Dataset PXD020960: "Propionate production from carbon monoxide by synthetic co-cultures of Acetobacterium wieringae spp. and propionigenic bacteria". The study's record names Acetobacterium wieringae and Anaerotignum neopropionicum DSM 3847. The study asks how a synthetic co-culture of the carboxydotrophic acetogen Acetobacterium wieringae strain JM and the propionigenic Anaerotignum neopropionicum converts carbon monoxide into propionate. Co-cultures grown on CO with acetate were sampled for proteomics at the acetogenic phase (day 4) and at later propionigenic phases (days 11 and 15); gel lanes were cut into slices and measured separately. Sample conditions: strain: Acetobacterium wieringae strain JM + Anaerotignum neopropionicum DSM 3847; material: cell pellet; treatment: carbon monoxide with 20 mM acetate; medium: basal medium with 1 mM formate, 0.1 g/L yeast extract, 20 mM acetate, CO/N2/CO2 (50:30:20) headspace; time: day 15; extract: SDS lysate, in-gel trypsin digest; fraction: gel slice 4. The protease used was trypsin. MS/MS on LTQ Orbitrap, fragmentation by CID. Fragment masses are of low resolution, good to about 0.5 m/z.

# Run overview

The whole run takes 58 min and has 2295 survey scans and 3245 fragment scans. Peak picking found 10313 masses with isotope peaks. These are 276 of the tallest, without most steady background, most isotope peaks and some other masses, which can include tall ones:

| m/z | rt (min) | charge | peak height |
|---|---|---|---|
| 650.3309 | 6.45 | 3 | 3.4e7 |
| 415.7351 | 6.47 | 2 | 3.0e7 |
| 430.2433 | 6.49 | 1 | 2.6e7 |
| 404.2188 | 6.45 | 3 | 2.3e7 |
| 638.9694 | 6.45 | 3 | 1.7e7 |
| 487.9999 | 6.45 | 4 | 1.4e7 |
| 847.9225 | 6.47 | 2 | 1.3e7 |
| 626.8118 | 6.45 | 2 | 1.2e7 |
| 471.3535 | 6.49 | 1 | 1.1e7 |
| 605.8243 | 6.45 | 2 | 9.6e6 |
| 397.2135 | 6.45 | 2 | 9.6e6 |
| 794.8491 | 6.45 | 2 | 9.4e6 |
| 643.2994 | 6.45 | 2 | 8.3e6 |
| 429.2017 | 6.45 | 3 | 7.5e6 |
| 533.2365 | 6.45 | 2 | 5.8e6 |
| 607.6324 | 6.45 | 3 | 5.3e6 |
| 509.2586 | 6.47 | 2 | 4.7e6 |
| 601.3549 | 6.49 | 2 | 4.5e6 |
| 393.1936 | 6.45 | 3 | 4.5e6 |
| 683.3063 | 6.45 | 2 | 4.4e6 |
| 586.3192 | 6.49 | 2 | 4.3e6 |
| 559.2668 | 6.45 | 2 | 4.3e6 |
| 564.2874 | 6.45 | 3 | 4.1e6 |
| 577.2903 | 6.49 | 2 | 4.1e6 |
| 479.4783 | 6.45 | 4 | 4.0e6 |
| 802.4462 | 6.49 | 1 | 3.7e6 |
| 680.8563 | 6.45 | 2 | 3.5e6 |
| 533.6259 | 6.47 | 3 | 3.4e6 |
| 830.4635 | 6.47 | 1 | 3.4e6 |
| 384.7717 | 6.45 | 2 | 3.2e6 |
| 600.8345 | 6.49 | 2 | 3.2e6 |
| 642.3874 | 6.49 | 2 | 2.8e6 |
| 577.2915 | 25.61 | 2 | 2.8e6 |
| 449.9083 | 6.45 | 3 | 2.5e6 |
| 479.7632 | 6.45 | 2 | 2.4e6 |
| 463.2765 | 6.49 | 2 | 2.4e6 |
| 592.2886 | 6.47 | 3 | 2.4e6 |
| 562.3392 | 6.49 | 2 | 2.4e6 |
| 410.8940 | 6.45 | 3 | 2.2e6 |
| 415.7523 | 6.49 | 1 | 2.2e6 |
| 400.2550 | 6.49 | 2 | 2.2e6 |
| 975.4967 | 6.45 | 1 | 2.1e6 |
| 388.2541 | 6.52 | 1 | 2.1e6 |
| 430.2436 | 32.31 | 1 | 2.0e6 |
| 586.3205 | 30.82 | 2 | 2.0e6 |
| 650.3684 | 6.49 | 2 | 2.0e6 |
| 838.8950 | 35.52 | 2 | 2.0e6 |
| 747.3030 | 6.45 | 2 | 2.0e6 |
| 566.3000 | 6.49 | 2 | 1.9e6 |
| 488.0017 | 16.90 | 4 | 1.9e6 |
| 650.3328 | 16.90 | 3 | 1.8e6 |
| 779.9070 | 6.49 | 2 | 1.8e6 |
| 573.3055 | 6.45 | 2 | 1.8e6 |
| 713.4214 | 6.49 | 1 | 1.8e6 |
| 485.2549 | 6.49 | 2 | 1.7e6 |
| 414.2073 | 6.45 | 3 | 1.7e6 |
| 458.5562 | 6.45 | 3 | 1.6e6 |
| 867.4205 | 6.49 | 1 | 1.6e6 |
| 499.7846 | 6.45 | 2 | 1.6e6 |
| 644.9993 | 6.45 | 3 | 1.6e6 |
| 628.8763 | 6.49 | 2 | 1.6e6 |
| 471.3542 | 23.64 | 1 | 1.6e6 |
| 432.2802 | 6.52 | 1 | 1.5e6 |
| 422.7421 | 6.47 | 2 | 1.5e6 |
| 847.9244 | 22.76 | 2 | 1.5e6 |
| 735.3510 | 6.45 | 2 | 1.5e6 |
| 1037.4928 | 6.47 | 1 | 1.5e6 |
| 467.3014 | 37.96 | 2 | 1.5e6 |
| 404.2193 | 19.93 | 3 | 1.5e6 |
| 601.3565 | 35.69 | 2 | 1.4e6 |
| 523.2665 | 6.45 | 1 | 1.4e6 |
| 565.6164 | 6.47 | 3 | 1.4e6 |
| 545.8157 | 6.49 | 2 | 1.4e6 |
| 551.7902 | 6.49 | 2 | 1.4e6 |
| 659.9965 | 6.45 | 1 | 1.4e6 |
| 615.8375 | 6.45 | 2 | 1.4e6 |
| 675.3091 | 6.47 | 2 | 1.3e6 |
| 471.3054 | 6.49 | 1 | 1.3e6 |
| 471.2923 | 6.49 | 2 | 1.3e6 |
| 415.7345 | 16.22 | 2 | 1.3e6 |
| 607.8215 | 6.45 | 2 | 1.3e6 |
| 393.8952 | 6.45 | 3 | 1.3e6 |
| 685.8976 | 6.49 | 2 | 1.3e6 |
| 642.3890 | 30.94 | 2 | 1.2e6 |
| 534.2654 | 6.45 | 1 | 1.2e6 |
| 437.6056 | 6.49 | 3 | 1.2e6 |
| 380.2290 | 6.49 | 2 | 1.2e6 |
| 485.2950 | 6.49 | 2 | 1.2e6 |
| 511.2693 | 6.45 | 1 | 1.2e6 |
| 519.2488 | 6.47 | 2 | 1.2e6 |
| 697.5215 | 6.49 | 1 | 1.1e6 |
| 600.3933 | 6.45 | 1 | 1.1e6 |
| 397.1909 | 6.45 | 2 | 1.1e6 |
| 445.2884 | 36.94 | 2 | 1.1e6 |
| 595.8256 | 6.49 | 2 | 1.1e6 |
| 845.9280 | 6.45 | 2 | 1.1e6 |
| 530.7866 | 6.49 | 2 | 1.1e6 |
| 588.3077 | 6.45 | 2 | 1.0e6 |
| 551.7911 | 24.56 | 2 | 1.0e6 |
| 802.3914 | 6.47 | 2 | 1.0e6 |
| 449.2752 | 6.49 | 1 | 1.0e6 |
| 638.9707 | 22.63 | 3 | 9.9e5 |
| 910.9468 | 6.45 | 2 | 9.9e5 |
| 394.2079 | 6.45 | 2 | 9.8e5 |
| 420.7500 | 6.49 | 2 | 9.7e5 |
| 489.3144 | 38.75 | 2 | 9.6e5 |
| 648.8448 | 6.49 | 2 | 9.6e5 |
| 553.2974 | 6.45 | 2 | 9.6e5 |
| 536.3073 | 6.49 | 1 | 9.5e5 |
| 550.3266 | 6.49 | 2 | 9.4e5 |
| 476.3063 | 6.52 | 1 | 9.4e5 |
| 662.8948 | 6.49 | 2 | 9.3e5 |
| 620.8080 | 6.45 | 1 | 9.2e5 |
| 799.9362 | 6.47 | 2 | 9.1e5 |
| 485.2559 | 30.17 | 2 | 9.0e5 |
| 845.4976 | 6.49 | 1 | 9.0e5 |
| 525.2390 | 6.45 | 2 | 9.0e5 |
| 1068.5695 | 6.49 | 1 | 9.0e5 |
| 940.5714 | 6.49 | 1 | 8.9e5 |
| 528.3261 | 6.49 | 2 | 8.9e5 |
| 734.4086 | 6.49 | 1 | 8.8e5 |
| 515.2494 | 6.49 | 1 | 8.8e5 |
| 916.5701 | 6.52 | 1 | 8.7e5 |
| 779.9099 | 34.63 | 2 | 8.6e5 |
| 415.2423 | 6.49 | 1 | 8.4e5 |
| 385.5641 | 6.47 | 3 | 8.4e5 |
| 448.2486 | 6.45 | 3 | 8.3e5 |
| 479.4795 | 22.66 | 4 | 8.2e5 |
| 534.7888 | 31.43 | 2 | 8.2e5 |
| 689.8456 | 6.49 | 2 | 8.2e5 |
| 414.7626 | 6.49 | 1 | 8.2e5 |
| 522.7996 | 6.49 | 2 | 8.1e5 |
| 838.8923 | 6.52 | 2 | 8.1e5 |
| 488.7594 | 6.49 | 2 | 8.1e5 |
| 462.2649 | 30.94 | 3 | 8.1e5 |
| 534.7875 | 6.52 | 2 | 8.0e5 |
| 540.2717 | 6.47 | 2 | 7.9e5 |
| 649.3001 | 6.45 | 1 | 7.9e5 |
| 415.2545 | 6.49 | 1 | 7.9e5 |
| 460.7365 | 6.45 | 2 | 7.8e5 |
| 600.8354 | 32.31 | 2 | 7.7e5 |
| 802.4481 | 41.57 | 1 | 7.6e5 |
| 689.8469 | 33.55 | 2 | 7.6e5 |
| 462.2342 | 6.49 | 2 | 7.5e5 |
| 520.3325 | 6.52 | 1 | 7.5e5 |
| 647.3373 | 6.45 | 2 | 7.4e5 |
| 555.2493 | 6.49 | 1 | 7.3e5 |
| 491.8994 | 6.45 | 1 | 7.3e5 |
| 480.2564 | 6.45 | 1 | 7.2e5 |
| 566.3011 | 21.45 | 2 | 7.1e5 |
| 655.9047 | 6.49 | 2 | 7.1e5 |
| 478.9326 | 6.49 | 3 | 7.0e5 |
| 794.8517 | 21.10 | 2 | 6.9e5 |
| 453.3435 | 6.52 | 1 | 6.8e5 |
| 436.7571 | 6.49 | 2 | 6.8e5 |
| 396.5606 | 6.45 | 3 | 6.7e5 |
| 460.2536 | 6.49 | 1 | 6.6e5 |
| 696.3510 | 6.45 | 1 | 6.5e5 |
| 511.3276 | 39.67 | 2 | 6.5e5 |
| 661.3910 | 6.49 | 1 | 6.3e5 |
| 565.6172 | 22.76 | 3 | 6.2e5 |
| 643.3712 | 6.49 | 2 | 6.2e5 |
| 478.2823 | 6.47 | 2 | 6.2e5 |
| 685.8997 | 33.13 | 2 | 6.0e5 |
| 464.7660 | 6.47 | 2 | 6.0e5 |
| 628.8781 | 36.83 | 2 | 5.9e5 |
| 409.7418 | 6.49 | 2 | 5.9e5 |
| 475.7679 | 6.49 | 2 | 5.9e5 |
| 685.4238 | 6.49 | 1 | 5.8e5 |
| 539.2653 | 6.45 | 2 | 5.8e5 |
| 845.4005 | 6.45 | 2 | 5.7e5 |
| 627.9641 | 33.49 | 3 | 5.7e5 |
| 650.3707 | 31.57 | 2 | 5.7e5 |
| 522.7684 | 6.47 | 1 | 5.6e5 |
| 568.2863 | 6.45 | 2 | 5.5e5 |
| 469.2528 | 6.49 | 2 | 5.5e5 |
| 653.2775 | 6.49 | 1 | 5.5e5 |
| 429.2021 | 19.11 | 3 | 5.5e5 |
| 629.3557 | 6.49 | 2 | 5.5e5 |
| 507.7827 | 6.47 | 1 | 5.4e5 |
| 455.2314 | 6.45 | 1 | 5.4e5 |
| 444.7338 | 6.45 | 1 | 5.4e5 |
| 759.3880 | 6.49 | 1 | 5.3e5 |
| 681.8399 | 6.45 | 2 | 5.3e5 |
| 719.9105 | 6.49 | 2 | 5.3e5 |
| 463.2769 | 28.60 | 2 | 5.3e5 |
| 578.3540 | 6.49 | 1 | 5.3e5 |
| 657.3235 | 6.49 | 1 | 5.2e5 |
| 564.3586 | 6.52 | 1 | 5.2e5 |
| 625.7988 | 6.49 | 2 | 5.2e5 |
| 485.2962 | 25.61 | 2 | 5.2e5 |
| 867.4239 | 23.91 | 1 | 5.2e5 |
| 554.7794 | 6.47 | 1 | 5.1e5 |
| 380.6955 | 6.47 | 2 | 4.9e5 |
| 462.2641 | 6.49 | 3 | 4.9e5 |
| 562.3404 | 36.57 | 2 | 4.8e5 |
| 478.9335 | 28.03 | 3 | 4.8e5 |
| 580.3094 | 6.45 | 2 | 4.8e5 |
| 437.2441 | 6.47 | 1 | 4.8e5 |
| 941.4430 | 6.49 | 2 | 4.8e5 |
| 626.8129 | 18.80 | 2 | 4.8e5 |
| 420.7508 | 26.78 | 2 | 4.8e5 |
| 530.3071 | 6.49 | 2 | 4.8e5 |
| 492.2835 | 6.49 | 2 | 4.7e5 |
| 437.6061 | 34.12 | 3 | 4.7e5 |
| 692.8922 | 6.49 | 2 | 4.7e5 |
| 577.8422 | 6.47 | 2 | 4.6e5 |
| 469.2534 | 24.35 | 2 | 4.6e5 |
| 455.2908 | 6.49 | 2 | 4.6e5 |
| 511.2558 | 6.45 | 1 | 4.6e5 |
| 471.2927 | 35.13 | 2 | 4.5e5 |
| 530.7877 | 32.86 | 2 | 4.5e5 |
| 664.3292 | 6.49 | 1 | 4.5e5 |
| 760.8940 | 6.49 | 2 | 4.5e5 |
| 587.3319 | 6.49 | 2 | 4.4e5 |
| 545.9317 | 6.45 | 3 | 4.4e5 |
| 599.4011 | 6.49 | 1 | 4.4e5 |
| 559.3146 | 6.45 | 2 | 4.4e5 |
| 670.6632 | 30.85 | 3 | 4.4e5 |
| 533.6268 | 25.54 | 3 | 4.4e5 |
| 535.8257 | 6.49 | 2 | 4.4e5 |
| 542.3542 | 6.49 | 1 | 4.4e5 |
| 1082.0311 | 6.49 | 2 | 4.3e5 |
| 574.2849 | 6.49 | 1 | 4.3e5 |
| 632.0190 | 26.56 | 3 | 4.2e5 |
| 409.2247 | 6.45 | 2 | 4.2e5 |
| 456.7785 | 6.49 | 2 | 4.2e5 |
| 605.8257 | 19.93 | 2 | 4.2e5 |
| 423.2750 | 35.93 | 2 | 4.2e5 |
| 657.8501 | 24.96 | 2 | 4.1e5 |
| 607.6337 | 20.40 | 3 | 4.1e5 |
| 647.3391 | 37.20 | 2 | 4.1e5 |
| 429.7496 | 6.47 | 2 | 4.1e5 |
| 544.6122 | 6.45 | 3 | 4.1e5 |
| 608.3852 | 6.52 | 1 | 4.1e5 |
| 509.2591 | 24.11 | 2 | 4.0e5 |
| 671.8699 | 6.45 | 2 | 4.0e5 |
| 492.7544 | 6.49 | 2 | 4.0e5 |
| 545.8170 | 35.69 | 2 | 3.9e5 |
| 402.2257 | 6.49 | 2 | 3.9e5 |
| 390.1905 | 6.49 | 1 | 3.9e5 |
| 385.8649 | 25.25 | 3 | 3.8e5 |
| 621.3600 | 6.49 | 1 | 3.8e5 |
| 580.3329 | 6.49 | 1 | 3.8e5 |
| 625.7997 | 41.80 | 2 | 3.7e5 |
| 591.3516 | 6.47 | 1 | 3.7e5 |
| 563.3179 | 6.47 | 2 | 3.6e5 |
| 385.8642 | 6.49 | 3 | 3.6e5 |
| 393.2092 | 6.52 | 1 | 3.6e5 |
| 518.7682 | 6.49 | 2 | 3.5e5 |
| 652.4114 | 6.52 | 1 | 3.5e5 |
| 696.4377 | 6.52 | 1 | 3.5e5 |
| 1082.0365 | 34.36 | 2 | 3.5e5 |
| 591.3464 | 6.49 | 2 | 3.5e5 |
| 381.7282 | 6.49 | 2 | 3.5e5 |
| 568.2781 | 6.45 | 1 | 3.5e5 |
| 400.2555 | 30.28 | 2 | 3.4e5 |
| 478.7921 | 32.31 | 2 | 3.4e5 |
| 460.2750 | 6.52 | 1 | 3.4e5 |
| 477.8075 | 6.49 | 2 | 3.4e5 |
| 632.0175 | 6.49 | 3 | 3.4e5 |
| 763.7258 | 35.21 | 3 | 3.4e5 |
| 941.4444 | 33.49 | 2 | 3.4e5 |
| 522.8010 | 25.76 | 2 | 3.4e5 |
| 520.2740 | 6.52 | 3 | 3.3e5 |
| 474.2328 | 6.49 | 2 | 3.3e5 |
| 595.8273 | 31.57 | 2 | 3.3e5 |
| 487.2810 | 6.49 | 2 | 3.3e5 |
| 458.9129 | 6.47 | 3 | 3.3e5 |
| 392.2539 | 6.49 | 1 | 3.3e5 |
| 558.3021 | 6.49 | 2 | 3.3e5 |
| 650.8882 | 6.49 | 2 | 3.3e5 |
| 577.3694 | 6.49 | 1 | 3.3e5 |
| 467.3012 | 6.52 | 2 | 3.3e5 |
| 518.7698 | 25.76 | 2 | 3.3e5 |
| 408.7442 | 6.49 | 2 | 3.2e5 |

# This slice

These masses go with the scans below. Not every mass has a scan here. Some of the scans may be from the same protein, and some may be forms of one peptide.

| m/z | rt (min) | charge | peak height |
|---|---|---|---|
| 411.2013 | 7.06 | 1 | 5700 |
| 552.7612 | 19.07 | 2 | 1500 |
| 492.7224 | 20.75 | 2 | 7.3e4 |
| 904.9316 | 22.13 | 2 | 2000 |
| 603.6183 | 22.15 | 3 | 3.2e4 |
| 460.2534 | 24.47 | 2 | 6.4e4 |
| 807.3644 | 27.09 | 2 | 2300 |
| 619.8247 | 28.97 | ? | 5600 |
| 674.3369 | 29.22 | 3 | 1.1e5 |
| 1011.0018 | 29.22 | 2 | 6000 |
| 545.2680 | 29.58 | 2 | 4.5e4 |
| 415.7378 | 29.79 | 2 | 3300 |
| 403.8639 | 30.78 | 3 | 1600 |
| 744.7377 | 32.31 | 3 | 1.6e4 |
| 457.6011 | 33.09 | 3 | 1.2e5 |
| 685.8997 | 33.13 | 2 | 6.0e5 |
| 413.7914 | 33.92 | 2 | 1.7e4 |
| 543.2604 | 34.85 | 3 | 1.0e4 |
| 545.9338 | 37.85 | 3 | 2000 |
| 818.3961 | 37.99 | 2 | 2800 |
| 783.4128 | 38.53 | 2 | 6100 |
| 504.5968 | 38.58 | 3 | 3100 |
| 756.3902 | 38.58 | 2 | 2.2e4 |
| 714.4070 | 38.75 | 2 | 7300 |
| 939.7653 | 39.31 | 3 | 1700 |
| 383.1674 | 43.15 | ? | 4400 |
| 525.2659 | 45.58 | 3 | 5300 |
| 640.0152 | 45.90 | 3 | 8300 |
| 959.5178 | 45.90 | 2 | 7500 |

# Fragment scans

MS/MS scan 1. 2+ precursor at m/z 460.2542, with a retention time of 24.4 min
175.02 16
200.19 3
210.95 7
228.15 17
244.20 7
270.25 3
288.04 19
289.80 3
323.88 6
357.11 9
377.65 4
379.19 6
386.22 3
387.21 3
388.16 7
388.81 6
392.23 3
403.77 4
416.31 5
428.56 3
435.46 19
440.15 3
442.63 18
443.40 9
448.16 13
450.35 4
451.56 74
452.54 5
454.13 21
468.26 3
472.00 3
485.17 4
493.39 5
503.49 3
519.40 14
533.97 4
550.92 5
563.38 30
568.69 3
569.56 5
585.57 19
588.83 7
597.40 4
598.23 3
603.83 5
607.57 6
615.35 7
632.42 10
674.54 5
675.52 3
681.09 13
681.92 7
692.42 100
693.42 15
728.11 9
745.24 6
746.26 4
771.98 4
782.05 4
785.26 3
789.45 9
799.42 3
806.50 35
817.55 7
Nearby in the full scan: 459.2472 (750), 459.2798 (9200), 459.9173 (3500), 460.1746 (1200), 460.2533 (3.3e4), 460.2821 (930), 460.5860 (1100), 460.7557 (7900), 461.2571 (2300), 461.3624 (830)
Hits:
  INEQFIR, 0.99
Protein: Small ribosomal subunit protein bS6 (rpsF, A0A1F2PIQ9, Acetobacterium wieringae)
Annotation: y1+ = 175.02; y2+ = 288.04; y3+ = 435.46; y4+ = 563.38; y5+ = 692.42; y6+ = 806.50; b2+ = 228.15; b3+ = 357.11; b4+ = 485.17; b5+ = 632.42; y2-H2O+ = 270.25; y6-NH3+ = 789.45; b4-NH3+ = 468.26; b5-NH3+ = 615.35; a2+ = 200.19; parent-H2O++ = 451.56; y5+ 13C = 693.42

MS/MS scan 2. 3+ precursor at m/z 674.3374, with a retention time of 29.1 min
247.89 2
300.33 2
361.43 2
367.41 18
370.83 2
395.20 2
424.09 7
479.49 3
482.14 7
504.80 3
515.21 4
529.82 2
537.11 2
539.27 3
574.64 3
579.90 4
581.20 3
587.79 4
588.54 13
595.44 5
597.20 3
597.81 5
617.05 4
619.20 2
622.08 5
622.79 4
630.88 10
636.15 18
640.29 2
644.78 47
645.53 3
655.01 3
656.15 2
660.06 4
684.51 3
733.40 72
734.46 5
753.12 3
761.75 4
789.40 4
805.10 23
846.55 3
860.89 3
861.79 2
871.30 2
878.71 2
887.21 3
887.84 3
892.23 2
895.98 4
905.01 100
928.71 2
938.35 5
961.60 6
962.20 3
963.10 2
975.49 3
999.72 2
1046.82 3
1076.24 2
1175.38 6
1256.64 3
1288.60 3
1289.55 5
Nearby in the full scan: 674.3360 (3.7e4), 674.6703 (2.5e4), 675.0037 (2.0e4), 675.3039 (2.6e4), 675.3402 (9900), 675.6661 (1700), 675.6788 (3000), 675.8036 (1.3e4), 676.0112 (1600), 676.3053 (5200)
Hits:
  VLSLSC[Carbamidomethyl]EKEELPEC[Carbamidomethyl]VTK, 0.99
Protein: Twitching motility protein PilT (FXB42_14000, A0A5D0WIJ7, Acetobacterium wieringae)
Annotation: y2+ = 247.89; y5+ = 636.15; y6+ = 733.40; y6++ = 367.41; y8+ = 975.49; y13++ = 805.10; y15++ = 905.01; y16++ = 961.60; b6+ = 660.06; b7+ = 789.40; b10+ = 1175.38; b10++ = 588.54; b11+ = 1288.60; b11++ = 644.78; b5-H2O+ = 482.14; y6+ 13C = 734.46

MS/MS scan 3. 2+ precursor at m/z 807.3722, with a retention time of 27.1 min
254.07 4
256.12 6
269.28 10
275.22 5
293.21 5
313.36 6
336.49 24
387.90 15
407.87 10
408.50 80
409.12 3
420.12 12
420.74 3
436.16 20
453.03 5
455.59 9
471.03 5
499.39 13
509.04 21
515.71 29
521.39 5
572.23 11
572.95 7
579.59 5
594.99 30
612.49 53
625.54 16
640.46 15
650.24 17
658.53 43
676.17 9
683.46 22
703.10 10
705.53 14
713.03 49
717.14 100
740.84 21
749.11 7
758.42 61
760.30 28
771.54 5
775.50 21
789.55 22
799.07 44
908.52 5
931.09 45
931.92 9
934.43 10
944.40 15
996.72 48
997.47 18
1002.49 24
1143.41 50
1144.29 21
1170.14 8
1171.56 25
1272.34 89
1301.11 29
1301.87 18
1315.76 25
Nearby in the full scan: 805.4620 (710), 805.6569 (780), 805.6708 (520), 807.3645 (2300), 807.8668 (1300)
Hits:
  KAIADIAGNAAM[Oxidation]EC[Carbamidomethyl]Y, 0.99
Protein: Asp23/Gls24 family envelope stress response protein (ACWI_19200, A0A1F2PHB5, Acetobacterium wieringae)
Annotation: y3+ = 471.03; y6+ = 760.30; y8+ = 931.09; y9+ = 1002.49; b3+ = 313.36; b5+ = 499.39; b6+ = 612.49; b7+ = 683.46; b11+ = 996.72; b12+ = 1143.41; b14++ = 717.14; y3-H2O+ = 453.03; b10-NH3+ = 908.52; y8+ 13C = 931.92; b12+ 13C = 1144.29

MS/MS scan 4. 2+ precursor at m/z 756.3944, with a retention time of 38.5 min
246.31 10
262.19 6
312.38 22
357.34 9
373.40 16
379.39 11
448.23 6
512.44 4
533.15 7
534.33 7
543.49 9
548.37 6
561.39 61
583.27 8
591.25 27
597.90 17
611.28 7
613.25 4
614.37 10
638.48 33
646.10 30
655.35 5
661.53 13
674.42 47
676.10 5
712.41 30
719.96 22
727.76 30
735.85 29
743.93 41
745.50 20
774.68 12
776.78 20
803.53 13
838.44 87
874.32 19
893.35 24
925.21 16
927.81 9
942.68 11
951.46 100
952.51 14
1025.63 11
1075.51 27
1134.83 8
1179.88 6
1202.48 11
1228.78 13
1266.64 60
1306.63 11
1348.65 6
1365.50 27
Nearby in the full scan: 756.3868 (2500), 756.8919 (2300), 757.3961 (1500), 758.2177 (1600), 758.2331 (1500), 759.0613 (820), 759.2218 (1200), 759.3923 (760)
Hits:
  GFISGVIAENYDVK, 0.99
Protein: Twitching motility protein PilT (FXB42_14000, A0A5D0WIJ7, Acetobacterium wieringae)
Annotation: y2+ = 246.31; y5+ = 638.48; y7+ = 838.44; y8+ = 951.46; y11++ = 597.90; y13++ = 727.76; b6+ = 561.39; b7+ = 674.42; b8+ = 745.50; b9+ = 874.32; b12+ = 1266.64; b13+ = 1365.50; b6-H2O+ = 543.49; b13-NH3+ = 1348.65; a6+ = 533.15; y8+ 13C = 952.51

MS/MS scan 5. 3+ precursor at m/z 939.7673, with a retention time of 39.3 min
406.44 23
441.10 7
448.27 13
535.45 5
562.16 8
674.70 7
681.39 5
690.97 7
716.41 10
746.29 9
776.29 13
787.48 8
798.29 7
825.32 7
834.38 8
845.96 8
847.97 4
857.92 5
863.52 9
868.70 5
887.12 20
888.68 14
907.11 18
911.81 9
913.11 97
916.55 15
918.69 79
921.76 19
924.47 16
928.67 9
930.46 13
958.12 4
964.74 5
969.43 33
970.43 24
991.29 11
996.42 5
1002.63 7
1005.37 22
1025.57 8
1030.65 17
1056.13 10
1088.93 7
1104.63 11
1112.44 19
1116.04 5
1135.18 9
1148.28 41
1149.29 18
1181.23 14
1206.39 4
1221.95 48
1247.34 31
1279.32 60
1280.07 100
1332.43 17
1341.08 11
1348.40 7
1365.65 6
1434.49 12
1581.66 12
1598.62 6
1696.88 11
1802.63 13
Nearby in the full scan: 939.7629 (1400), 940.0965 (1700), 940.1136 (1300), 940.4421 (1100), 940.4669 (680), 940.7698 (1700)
Hits:
  M[Oxidation]IDM[Oxidation]ANTALETC[Carbamidomethyl]EGDIIFLNDRDK, 0.90
Protein: Twitching motility protein PilT (FXB42_14000, A0A5D0WIJ7, Acetobacterium wieringae)
Annotation: y12+ = 1434.49; y13++ = 798.29; y15++ = 913.11; y16++ = 969.43; y17++ = 1005.37; y19++ = 1112.44; y20++ = 1148.28; y21++ = 1221.95; y22++ = 1279.32; y8-H2O+ = 1002.63; b11-NH3+ = 1206.39; b12-H2O+ = 1365.65; b14-H2O++ = 776.29

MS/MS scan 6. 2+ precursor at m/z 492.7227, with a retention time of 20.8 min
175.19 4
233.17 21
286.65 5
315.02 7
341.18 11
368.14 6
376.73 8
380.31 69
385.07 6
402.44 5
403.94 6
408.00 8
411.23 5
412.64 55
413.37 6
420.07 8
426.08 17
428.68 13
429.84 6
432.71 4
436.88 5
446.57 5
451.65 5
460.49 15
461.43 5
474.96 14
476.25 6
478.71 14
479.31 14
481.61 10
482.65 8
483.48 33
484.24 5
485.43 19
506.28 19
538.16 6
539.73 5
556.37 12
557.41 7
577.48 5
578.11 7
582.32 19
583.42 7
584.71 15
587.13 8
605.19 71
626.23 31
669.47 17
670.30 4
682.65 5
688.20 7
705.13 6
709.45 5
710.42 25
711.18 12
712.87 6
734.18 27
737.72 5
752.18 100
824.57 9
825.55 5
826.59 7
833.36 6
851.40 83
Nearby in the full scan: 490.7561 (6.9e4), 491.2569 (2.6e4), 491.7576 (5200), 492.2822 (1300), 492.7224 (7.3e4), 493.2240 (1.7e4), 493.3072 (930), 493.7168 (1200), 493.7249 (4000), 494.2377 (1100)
Hits:
  ATSVM[Oxidation]VM[Oxidation]VD, 0.90
Protein: Molybdenum-pterin-binding protein (mopII, A0A1F2PF22, Acetobacterium wieringae)
Annotation: y2+ = 233.17; y3+ = 380.31; y4+ = 479.31; y5+ = 626.23; b5+ = 506.28; b6+ = 605.19; b7+ = 752.18; b8+ = 851.40; b4-H2O+ = 341.18; b8-H2O+ = 833.36; parent-H2O++ = 483.48

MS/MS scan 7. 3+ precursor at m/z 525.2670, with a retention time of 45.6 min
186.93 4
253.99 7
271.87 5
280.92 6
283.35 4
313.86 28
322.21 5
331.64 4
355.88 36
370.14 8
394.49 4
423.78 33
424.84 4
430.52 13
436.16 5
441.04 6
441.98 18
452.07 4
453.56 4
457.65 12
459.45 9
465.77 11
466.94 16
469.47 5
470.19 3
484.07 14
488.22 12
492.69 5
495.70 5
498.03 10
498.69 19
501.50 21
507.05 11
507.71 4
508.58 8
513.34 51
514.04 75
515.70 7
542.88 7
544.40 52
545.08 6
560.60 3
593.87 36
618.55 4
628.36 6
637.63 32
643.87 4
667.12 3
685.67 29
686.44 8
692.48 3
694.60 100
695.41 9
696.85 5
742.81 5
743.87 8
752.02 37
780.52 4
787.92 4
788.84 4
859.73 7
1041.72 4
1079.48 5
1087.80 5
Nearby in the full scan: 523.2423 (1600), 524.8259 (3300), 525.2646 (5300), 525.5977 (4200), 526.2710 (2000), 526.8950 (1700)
Hits:
  ADNSVLDALDHLYK, 0.99
Protein: Small ribosomal subunit protein bS6 (rpsF, A0A1F2PIQ9, Acetobacterium wieringae)
Annotation: y7++ = 430.52; y8++ = 488.22; y9++ = 544.40; y10++ = 593.87; y11++ = 637.63; y12++ = 694.60; y13++ = 752.02; b2+ = 186.93; b10++ = 507.71; b4-H2O+ = 370.14; b5-NH3+ = 470.19; b10-H2O++ = 498.69

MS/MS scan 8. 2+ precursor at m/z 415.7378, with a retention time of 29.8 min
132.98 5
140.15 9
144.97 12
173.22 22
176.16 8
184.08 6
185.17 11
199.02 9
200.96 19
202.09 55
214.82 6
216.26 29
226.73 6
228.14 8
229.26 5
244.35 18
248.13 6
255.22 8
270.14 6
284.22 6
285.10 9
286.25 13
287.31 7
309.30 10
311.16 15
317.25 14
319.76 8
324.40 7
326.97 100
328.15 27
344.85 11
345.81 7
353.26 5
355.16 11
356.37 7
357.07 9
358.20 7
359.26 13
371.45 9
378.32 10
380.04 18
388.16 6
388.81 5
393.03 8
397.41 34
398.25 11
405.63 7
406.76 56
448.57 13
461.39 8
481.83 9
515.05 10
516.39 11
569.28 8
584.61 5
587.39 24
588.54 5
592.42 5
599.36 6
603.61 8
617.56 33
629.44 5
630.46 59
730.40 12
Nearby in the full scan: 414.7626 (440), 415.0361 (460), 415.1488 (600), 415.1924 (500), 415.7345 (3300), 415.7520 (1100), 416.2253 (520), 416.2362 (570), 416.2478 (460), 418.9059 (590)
Hits: no reliable match

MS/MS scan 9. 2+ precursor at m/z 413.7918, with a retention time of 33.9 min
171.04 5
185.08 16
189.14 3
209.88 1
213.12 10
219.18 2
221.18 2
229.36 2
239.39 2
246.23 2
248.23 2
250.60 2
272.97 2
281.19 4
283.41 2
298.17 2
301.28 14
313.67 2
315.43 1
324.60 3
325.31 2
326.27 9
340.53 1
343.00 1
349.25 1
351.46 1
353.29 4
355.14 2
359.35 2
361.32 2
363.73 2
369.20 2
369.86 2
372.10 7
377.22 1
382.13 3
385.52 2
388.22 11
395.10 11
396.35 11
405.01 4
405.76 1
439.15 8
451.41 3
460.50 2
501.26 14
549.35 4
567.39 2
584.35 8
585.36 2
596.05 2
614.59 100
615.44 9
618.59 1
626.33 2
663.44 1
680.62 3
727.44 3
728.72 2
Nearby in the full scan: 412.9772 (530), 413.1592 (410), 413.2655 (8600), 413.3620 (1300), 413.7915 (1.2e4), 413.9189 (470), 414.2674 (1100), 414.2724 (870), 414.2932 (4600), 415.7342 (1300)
Hits:
  VLLLIQK, 0.85
Protein: Anti-sigma factor antagonist (btrV, A0A1F2PGQ3, Acetobacterium wieringae)
Annotation: y3+ = 388.22; y4+ = 501.26; y5+ = 614.59; y6+ = 727.44; b2+ = 213.12; b3+ = 326.27; b4+ = 439.15; b6+ = 680.62; a2+ = 185.08; a3+ = 298.17; y5+ 13C = 615.44

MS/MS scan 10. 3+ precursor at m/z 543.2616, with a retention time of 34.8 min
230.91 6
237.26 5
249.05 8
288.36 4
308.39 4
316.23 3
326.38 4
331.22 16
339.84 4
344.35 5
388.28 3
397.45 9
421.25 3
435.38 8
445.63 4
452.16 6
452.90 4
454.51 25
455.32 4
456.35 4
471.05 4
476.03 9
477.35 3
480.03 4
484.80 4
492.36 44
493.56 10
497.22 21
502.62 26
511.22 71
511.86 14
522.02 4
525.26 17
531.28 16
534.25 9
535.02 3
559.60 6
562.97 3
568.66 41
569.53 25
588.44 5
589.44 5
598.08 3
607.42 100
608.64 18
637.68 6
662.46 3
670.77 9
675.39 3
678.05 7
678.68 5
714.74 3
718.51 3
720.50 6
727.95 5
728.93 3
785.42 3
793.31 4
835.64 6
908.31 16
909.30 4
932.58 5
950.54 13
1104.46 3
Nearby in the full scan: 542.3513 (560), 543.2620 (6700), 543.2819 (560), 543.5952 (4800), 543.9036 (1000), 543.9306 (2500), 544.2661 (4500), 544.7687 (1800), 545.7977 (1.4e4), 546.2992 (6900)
Hits:
  TVHNPEDDLDGFIR, 0.99
Protein: Uncharacterized protein (ACWI_08280, A0A1F2PK20, Acetobacterium wieringae)
Annotation: y2+ = 288.36; y3+ = 435.38; y4+ = 492.36; y5+ = 607.42; y6+ = 720.50; y7+ = 835.64; y8+ = 950.54; y8++ = 476.03; b7++ = 397.45; b8+ = 908.31; b9++ = 511.22; b10++ = 568.66; b12++ = 670.77; b9-H2O++ or b9-NH3++ = 502.62; b5-H2O+ or y9-H2O++ = 531.28; y4+ 13C = 493.56; b8+ 13C = 909.30

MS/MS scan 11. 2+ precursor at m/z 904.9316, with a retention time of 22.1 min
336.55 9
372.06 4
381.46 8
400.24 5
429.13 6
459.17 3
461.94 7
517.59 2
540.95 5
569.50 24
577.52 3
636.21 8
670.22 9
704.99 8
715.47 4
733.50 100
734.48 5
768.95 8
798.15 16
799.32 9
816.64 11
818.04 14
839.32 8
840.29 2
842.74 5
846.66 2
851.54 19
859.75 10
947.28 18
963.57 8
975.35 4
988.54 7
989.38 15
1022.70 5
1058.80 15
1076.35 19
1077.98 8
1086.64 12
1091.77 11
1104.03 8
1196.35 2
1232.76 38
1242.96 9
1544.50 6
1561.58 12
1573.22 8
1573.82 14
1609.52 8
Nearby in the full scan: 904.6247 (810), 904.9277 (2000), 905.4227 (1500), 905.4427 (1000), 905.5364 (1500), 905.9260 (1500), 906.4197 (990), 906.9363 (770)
Relative to scan 2, the neutral mass is about 212.14 Da lighter. Recurring here: that scan's y6+. Shifted by that mass: scan 2's b7+ to 577.52 (b5+ here), b10+ to 963.57 (b8+ here).
Hits:
  SLSC[Carbamidomethyl]EKEELPEC[Carbamidomethyl]VTK, 0.99
Protein: Twitching motility protein PilT (FXB42_14000, A0A5D0WIJ7, Acetobacterium wieringae)
Annotation: y6+ = 733.50; y7+ = 846.66; y10+ = 1232.76; b5+ = 577.52; b8+ = 963.57; y6-H2O+ = 715.47; y9-H2O+ = 1086.64; y6+ 13C = 734.48

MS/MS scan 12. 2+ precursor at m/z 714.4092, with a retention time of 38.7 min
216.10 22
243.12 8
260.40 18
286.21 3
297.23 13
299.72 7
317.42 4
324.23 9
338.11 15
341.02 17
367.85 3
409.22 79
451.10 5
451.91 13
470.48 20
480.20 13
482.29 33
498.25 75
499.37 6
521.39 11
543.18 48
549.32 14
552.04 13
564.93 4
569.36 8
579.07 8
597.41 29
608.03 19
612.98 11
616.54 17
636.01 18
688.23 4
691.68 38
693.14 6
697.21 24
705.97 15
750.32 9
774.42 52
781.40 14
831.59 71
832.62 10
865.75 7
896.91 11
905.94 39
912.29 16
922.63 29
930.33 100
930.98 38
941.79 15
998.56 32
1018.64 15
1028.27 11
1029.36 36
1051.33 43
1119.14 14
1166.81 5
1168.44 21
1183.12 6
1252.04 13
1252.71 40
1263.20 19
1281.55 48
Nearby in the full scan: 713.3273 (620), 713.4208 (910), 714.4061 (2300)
Hits:
  DLGLVVGGDATAVIK, 0.99
Protein: Molybdenum-pterin-binding protein (mopII, A0A1F2PF22, Acetobacterium wieringae)
Annotation: y2+ = 260.40; y8+ = 774.42; y9+ = 831.59; y10+ = 930.33; y11+ = 1029.36; b3+ = 286.21; b5+ = 498.25; b6+ = 597.41; b11+ = 998.56; b13+ = 1168.44; b14+ = 1281.55; y2-NH3+ = 243.12; b5-H2O+ = 480.20; a6+ = 569.36; b5+ 13C = 499.37; y9+ 13C = 832.62

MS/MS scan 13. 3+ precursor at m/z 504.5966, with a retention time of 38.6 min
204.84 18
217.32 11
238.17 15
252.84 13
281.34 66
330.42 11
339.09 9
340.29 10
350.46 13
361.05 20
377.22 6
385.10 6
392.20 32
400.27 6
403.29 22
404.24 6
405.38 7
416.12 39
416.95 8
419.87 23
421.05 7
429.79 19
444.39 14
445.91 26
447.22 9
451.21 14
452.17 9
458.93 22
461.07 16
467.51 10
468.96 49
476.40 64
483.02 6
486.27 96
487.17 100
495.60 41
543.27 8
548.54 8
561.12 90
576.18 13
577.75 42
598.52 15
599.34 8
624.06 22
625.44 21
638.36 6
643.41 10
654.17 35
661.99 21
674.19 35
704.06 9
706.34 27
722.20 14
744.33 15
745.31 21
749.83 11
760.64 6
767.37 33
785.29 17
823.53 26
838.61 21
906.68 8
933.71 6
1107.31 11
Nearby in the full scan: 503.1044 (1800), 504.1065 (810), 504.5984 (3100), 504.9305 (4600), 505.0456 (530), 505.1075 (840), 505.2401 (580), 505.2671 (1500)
Same neutral mass as scan 4, in a different charge state and at about the same time. The peaks in common include scan 4's b6+, b7+, b8+ and y5+.
Hits:
  GFISGVIAENYDVK, 0.99
Protein: Twitching motility protein PilT (FXB42_14000, A0A5D0WIJ7, Acetobacterium wieringae)
Annotation: y3+ = 361.05; y5+ = 638.36; y6+ = 767.37; y7++ = 419.87; y8++ = 476.40; y10+ = 1107.31; y12++ = 654.17; b2+ = 204.84; b6+ = 561.12; b7+ = 674.19; b8+ = 745.31; b11++ = 576.18; b6-H2O+ = 543.27; a4+ = 377.22

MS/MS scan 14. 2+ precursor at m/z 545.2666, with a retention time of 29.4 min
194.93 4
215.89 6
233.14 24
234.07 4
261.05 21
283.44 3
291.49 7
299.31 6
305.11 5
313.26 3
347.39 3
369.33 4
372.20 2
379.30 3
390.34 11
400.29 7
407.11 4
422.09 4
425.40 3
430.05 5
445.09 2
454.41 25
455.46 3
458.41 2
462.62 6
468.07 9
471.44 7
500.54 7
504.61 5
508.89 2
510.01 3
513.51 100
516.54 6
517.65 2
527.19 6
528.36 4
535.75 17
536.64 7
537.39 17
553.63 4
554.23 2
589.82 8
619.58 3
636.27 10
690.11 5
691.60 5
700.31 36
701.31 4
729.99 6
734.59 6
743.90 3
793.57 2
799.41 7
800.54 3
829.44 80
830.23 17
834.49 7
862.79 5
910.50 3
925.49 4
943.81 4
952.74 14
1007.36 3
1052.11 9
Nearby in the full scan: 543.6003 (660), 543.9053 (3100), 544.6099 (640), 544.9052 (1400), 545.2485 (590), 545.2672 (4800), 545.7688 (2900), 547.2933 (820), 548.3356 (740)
Hits:
  M[Oxidation]IEFVYGSK, 0.99
Protein: Twitching motility protein PilT (FXB42_14000, A0A5D0WIJ7, Acetobacterium wieringae)
Annotation: y4+ = 454.41; y6+ = 700.31; y7+ = 829.44; b2+ = 261.05; b3+ = 390.34; b4+ = 537.39; b5+ = 636.27; b6+ = 799.41; b3-H2O+ = 372.20; a2+ = 233.14; y4+ 13C = 455.46; y6+ 13C = 701.31; b6+ 13C = 800.54

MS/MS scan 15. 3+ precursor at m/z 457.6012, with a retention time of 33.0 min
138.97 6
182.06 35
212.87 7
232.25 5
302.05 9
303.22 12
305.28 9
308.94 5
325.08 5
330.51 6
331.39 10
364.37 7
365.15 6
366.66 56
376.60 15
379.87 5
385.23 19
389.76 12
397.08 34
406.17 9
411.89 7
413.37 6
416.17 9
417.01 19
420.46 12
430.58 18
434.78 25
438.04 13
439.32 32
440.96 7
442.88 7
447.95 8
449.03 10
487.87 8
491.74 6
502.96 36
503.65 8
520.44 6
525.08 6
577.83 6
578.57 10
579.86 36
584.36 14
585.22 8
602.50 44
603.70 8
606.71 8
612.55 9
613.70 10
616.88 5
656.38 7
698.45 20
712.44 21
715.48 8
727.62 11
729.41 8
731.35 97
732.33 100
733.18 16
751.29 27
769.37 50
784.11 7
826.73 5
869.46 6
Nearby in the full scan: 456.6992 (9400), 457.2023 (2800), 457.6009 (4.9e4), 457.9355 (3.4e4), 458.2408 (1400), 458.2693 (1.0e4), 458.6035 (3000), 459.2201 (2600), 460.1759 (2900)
Hits:
  IVAIEDGAVSGIVK, 0.90
Protein: Molybdenum-pterin-binding protein (mopII, A0A1F2PF22, Acetobacterium wieringae)
Annotation: y4+ = 416.17; y6+ = 602.50; y10++ = 487.87; y12++ = 579.86; b4+ = 397.08; b7+ = 698.45; b8+ = 769.37; b8++ = 385.23; b9++ = 434.78; y6-H2O+ = 584.36; y7-NH3+ = 656.38; b8-H2O+ = 751.29; y6+ 13C = 603.70

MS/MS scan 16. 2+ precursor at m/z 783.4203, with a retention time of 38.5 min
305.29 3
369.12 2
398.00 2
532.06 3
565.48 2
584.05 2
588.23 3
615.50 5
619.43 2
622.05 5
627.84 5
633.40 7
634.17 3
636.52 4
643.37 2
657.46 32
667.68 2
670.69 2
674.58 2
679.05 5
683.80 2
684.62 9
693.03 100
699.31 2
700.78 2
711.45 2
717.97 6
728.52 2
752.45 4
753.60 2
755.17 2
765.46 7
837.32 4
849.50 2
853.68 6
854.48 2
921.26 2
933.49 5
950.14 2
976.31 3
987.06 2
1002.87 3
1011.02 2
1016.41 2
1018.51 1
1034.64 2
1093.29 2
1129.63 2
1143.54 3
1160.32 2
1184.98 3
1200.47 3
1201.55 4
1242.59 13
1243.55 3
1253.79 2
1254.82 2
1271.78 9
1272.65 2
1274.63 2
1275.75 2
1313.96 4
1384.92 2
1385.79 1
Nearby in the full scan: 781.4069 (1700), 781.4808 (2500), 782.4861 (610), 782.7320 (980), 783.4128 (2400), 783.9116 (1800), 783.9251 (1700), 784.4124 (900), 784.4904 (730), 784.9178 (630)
Hits:
  AEFALTPGDKVIAAY, 0.99
Protein: Desulfoferrodoxin (LNN31_12815, A0ABY6HCI9, Acetobacterium wieringae)
Annotation: y9+ = 933.49; y10+ = 1034.64; b6+ = 633.40; b12+ = 1242.59; b13++ = 657.46; b14++ = 693.03; y12-NH3+ = 1201.55; b12+ 13C = 1243.55

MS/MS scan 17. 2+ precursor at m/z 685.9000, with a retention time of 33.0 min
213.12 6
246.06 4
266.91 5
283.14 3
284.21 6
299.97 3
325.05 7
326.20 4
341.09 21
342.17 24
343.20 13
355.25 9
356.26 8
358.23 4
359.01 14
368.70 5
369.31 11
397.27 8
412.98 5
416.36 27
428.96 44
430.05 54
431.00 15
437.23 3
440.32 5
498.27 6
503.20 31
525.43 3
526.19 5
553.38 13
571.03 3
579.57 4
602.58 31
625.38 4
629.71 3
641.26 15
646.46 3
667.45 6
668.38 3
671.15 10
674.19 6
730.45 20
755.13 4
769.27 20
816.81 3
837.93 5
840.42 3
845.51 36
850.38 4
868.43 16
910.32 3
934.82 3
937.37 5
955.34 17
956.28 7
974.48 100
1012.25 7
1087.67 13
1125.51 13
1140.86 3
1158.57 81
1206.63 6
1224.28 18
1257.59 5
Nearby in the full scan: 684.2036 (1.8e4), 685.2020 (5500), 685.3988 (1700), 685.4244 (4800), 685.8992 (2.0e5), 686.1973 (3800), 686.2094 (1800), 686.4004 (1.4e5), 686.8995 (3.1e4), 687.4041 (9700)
The same neutral mass as scan 15, in a different charge state and at about the same time. Shared peaks include scan 15's b4+, b8+, y4+ and y6+.
Hits:
  IVAIEDGAVSGIVK, 0.99
Protein: Molybdenum-pterin-binding protein (mopII, A0A1F2PF22, Acetobacterium wieringae)
Annotation: y2+ = 246.06; y3+ = 359.01; y4+ = 416.36; y5+ = 503.20; y6+ = 602.58; y8+ = 730.45; y9+ = 845.51; y10+ = 974.48; y11+ = 1087.67; y12+ = 1158.57; y13+ = 1257.59; b2+ = 213.12; b3+ = 284.21; b4+ = 397.27; b5+ = 526.19; b6+ = 641.26; b8+ = 769.27; b9+ = 868.43; b10+ = 955.34; b12+ = 1125.51; y3-H2O+ = 341.09; y3-NH3+ = 342.17; b9-H2O+ = 850.38; b10-H2O+ = 937.37; b13-H2O+ = 1206.63; a4+ = 369.31; a5+ = 498.27; a9+ = 840.42; b10+ 13C = 956.28

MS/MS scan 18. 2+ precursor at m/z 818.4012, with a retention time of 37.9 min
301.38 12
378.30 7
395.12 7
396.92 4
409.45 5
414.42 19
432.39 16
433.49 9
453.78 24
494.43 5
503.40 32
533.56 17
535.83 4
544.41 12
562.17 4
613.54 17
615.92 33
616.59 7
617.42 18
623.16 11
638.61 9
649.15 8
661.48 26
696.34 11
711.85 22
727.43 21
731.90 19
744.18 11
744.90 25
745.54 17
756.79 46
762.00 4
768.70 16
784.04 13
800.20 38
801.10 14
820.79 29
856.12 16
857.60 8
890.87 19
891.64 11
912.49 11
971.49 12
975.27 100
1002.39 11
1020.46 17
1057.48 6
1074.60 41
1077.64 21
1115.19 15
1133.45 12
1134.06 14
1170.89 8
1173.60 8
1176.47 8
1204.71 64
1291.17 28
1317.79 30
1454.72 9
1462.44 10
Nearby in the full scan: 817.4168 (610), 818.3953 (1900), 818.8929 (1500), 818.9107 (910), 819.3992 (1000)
Hits:
  AFEDVVTEELANNGK, 0.99
Protein: DNA-binding protein HU (hup, A0A136WHS5, Anaerotignum neopropionicum)
Annotation: y4+ = 432.39; y5+ = 503.40; y6+ = 616.59; y7+ = 745.54; y9+ = 975.27; y10+ = 1074.60; y11+ = 1173.60; b5+ = 562.17; b6+ = 661.48; b9+ = 1020.46; b10+ = 1133.45; b11+ = 1204.71; y4-H2O+ = 414.42; y7-H2O+ = 727.43; y8-NH3+ = 857.60; y10-NH3+ = 1057.48; b5-H2O+ = 544.41; b9-H2O+ = 1002.39

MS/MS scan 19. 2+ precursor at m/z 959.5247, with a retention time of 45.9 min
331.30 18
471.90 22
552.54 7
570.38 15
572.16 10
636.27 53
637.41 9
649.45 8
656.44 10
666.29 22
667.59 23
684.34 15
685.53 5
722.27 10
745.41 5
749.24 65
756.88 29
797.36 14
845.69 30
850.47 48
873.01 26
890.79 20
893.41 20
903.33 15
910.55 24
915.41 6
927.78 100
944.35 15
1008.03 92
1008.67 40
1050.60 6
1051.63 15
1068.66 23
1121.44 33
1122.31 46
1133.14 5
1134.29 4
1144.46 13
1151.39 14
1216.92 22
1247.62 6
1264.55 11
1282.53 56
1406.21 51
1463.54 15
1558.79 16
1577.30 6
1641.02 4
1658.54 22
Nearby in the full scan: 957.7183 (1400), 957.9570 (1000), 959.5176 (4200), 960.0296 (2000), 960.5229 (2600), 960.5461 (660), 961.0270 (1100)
Hits:
  IDIGNGNIISATISM[Oxidation]AAIK, 0.99
Protein: Molybdenum-pterin-binding protein (mopII, A0A1F2PF22, Acetobacterium wieringae)
Annotation: y3+ = 331.30; y6+ = 636.27; y7+ = 749.24; y8+ = 850.47; y10+ = 1008.67; y11+ = 1121.44; y17++ = 845.69; b6+ = 570.38; b7+ = 684.34; b8+ = 797.36; b9+ = 910.55; b11+ = 1068.66; b13+ = 1282.53; y16-H2O+ = 1558.79; b7-H2O+ = 666.29; b9-NH3+ = 893.41; b11-H2O+ = 1050.60; b11-NH3+ = 1051.63; b13-H2O+ = 1264.55; b17-H2O+ = 1641.02; a7+ = 656.44; y18++ or y9-H2O+ = 903.33; y6+ 13C = 637.41; b7+ 13C = 685.53

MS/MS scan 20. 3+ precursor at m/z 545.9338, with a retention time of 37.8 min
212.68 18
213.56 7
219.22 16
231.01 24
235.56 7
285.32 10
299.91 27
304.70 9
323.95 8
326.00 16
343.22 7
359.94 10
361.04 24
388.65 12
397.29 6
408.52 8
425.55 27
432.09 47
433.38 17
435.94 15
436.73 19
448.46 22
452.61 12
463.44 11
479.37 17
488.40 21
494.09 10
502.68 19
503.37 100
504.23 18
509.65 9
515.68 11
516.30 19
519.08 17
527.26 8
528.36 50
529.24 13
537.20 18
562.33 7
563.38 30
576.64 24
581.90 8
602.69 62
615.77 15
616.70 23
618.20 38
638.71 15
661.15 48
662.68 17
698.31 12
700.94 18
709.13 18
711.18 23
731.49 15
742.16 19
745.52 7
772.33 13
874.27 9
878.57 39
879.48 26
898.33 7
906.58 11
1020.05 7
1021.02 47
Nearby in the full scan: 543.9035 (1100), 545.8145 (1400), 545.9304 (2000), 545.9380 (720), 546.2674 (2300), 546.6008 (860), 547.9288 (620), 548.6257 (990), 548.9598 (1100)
The same neutral mass as scan 18, in a different charge state and at about the same time. Shared peaks include scan 18's b5+, b6+, y4+ and y5+.
Hits:
  AFEDVVTEELANNGK, 0.95
Protein: DNA-binding protein HU (hup, A0A136WHS5, Anaerotignum neopropionicum)
Annotation: y4+ = 432.09; y5+ = 503.37; y8+ = 874.27; y9++ = 488.40; b2+ = 219.22; b5+ = 562.33; b6+ = 661.15; b11++ = 602.69; y5+ 13C = 504.23

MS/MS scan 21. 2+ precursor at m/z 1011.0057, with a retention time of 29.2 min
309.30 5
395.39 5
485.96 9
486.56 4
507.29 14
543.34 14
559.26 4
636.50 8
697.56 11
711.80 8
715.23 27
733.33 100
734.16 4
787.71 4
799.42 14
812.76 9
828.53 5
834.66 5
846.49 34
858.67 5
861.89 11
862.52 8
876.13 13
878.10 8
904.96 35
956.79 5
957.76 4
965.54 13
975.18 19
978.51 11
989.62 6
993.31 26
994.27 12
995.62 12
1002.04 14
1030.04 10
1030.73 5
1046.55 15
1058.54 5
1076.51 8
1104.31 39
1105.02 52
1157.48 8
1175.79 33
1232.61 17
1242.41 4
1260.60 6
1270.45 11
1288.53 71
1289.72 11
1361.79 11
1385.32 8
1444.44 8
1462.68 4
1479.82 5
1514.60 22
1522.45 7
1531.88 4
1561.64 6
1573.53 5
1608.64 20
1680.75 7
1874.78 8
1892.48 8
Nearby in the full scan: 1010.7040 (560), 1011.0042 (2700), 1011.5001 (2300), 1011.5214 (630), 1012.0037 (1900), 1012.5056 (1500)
The same neutral mass as scan 2, at another charge and at about the same time. Shared peaks include scan 2's b10+, b11+, y6+, y8+ and y15++.
Hits:
  VLSLSC[Carbamidomethyl]EKEELPEC[Carbamidomethyl]VTK, 0.99
Protein: Twitching motility protein PilT (FXB42_14000, A0A5D0WIJ7, Acetobacterium wieringae)
Annotation: y4+ = 507.29; y6+ = 733.33; y7+ = 846.49; y8+ = 975.18; y9+ = 1104.31; y10+ = 1232.61; y11+ = 1361.79; y13+ = 1608.64; y14++ = 861.89; y15++ = 904.96; b9+ = 1046.55; b10+ = 1175.79; b11+ = 1288.53; b13+ = 1514.60; b16+ = 1874.78; y6-H2O+ = 715.23; y7-H2O+ = 828.53; b4-H2O+ = 395.39; b10-H2O+ = 1157.48; b11-H2O+ = 1270.45; a11+ = 1260.60; parent-H2O++ = 1002.04; y6+ 13C = 734.16; b11+ 13C = 1289.72

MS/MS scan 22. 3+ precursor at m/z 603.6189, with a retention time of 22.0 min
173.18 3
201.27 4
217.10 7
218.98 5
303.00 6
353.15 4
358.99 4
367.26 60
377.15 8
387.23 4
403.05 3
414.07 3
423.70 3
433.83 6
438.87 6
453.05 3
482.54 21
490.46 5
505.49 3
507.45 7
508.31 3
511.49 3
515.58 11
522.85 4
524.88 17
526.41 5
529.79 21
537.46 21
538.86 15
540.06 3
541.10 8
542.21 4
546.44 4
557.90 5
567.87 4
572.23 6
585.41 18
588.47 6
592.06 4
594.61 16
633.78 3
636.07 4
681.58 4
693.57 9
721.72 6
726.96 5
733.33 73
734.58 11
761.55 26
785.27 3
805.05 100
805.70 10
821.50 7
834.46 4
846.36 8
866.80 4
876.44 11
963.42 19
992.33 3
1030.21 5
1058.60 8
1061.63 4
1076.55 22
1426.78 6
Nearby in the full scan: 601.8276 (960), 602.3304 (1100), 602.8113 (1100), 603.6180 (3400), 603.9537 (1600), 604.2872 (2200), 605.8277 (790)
Same neutral mass as scan 11, at another charge and at about the same time. The peaks in common include that scan's b8+, y6+ and y7+.
Hits:
  SLSC[Carbamidomethyl]EKEELPEC[Carbamidomethyl]VTK, 0.99
Protein: Twitching motility protein PilT (FXB42_14000, A0A5D0WIJ7, Acetobacterium wieringae)
Annotation: y4+ = 507.45; y6+ = 733.33; y6++ = 367.26; y7+ = 846.36; y7++ = 423.70; y11++ = 681.58; y12++ = 761.55; y13++ = 805.05; b2+ = 201.27; b6++ = 353.15; b7+ = 834.46; b8+ = 963.42; b8++ = 482.54; b9+ = 1076.55; b9++ = 538.86; b9-H2O++ = 529.79; a2+ = 173.18; y4+ 13C = 508.31

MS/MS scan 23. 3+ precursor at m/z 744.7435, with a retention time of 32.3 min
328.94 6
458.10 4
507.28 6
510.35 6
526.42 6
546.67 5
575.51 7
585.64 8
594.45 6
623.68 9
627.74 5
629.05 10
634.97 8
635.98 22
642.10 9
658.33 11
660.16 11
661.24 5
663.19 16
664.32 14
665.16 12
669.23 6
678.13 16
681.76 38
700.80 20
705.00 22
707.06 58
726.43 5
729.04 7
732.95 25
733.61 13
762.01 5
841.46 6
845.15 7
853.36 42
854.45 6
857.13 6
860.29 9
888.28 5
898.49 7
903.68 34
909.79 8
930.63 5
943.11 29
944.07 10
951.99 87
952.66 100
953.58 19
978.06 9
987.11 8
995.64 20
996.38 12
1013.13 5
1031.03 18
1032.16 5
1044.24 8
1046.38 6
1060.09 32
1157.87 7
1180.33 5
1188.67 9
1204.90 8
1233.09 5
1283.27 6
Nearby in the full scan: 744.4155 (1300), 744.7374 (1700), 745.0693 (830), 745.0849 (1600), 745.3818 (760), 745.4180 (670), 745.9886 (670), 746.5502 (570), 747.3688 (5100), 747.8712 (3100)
Hits:
  IGASPTPHAEILNAAKEELAAK selected as M+1, 0.99
Protein: Lipoprotein (CLNEO_00350, A0A136WHT5, Anaerotignum neopropionicum)
Annotation: y6+ = 660.16; y9+ = 930.63; y12++ = 635.98; y16++ = 853.36; y17++ = 903.68; y18++ = 951.99; y19++ = 995.64; y20++ = 1031.03; y21+++ = 707.06; b12++ = 594.45; y8-H2O+ = 841.46; y18-H2O++ = 943.11; b14-H2O++ = 678.13; y13++ or y21-H2O+++ = 700.80; y6+ 13C = 661.24

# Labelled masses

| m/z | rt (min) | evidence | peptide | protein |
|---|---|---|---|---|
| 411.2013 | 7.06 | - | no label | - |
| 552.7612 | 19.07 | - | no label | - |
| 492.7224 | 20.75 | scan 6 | ATSVM[Oxidation]VM[Oxidation]VD | mopII |
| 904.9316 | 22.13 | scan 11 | SLSC[Carbamidomethyl]EKEELPEC[Carbamidomethyl]VTK | Twitching motility protein PilT (A0A5D0WIJ7) |
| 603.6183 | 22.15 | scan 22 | SLSC[Carbamidomethyl]EKEELPEC[Carbamidomethyl]VTK | Twitching motility protein PilT (A0A5D0WIJ7) |
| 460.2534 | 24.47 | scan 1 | INEQFIR | rpsF |
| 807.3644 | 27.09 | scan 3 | KAIADIAGNAAM[Oxidation]EC[Carbamidomethyl]Y | Asp23/Gls24 family envelope stress response protein (A0A1F2PHB5) |
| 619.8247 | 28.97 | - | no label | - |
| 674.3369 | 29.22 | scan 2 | VLSLSC[Carbamidomethyl]EKEELPEC[Carbamidomethyl]VTK | Twitching motility protein PilT (A0A5D0WIJ7) |
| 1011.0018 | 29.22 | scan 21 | VLSLSC[Carbamidomethyl]EKEELPEC[Carbamidomethyl]VTK | Twitching motility protein PilT (A0A5D0WIJ7) |
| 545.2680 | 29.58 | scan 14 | M[Oxidation]IEFVYGSK | Twitching motility protein PilT (A0A5D0WIJ7) |
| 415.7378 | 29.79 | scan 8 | no label | - |
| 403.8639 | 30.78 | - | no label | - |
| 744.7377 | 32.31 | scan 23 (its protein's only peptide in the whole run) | IGASPTPHAEILNAAKEELAAK selected as M+1 | Lipoprotein (A0A136WHT5) (rests on one peptide) |
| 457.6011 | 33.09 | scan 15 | IVAIEDGAVSGIVK | mopII |
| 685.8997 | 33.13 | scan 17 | IVAIEDGAVSGIVK | mopII |
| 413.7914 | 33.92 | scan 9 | VLLLIQK | btrV |
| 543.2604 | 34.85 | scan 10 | TVHNPEDDLDGFIR | Uncharacterized protein (A0A1F2PK20) |
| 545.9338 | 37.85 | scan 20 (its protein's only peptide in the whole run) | AFEDVVTEELANNGK | hup (rests on one peptide) |
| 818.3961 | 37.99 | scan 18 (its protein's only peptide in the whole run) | AFEDVVTEELANNGK | hup (rests on one peptide) |
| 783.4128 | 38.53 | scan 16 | AEFALTPGDKVIAAY | Desulfoferrodoxin (A0ABY6HCI9) |
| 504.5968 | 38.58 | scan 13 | GFISGVIAENYDVK | Twitching motility protein PilT (A0A5D0WIJ7) |
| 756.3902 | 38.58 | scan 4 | GFISGVIAENYDVK | Twitching motility protein PilT (A0A5D0WIJ7) |
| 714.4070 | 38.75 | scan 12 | DLGLVVGGDATAVIK | mopII |
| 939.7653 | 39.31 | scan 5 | M[Oxidation]IDM[Oxidation]ANTALETC[Carbamidomethyl]EGDIIFLNDRDK | Twitching motility protein PilT (A0A5D0WIJ7) |
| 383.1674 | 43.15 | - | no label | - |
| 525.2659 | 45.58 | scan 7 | ADNSVLDALDHLYK | rpsF |
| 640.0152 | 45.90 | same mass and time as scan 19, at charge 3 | IDIGNGNIISATISM[Oxidation]AAIK | mopII |
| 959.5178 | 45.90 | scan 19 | IDIGNGNIISATISM[Oxidation]AAIK | mopII |

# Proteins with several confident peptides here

- Scans 1 and 7: 2 peptides of Small ribosomal subunit protein bS6 (rpsF, A0A1F2PIQ9, Acetobacterium wieringae). These scans cover residues 67-87 of its 95 residues.
- Scans 2, 4, 5, 11, 13, 14, 21 and 22: 5 peptides of Twitching motility protein PilT (FXB42_14000, A0A5D0WIJ7, Acetobacterium wieringae). These scans cover residues 1-9, 17-40, 67-80 and 118-134 of its 136 residues.
- Scans 6, 12, 15, 17 and 19: 4 peptides of Molybdenum-pterin-binding protein (mopII, A0A1F2PF22, Acetobacterium wieringae). These scans cover residues 13-69 of its 69 residues.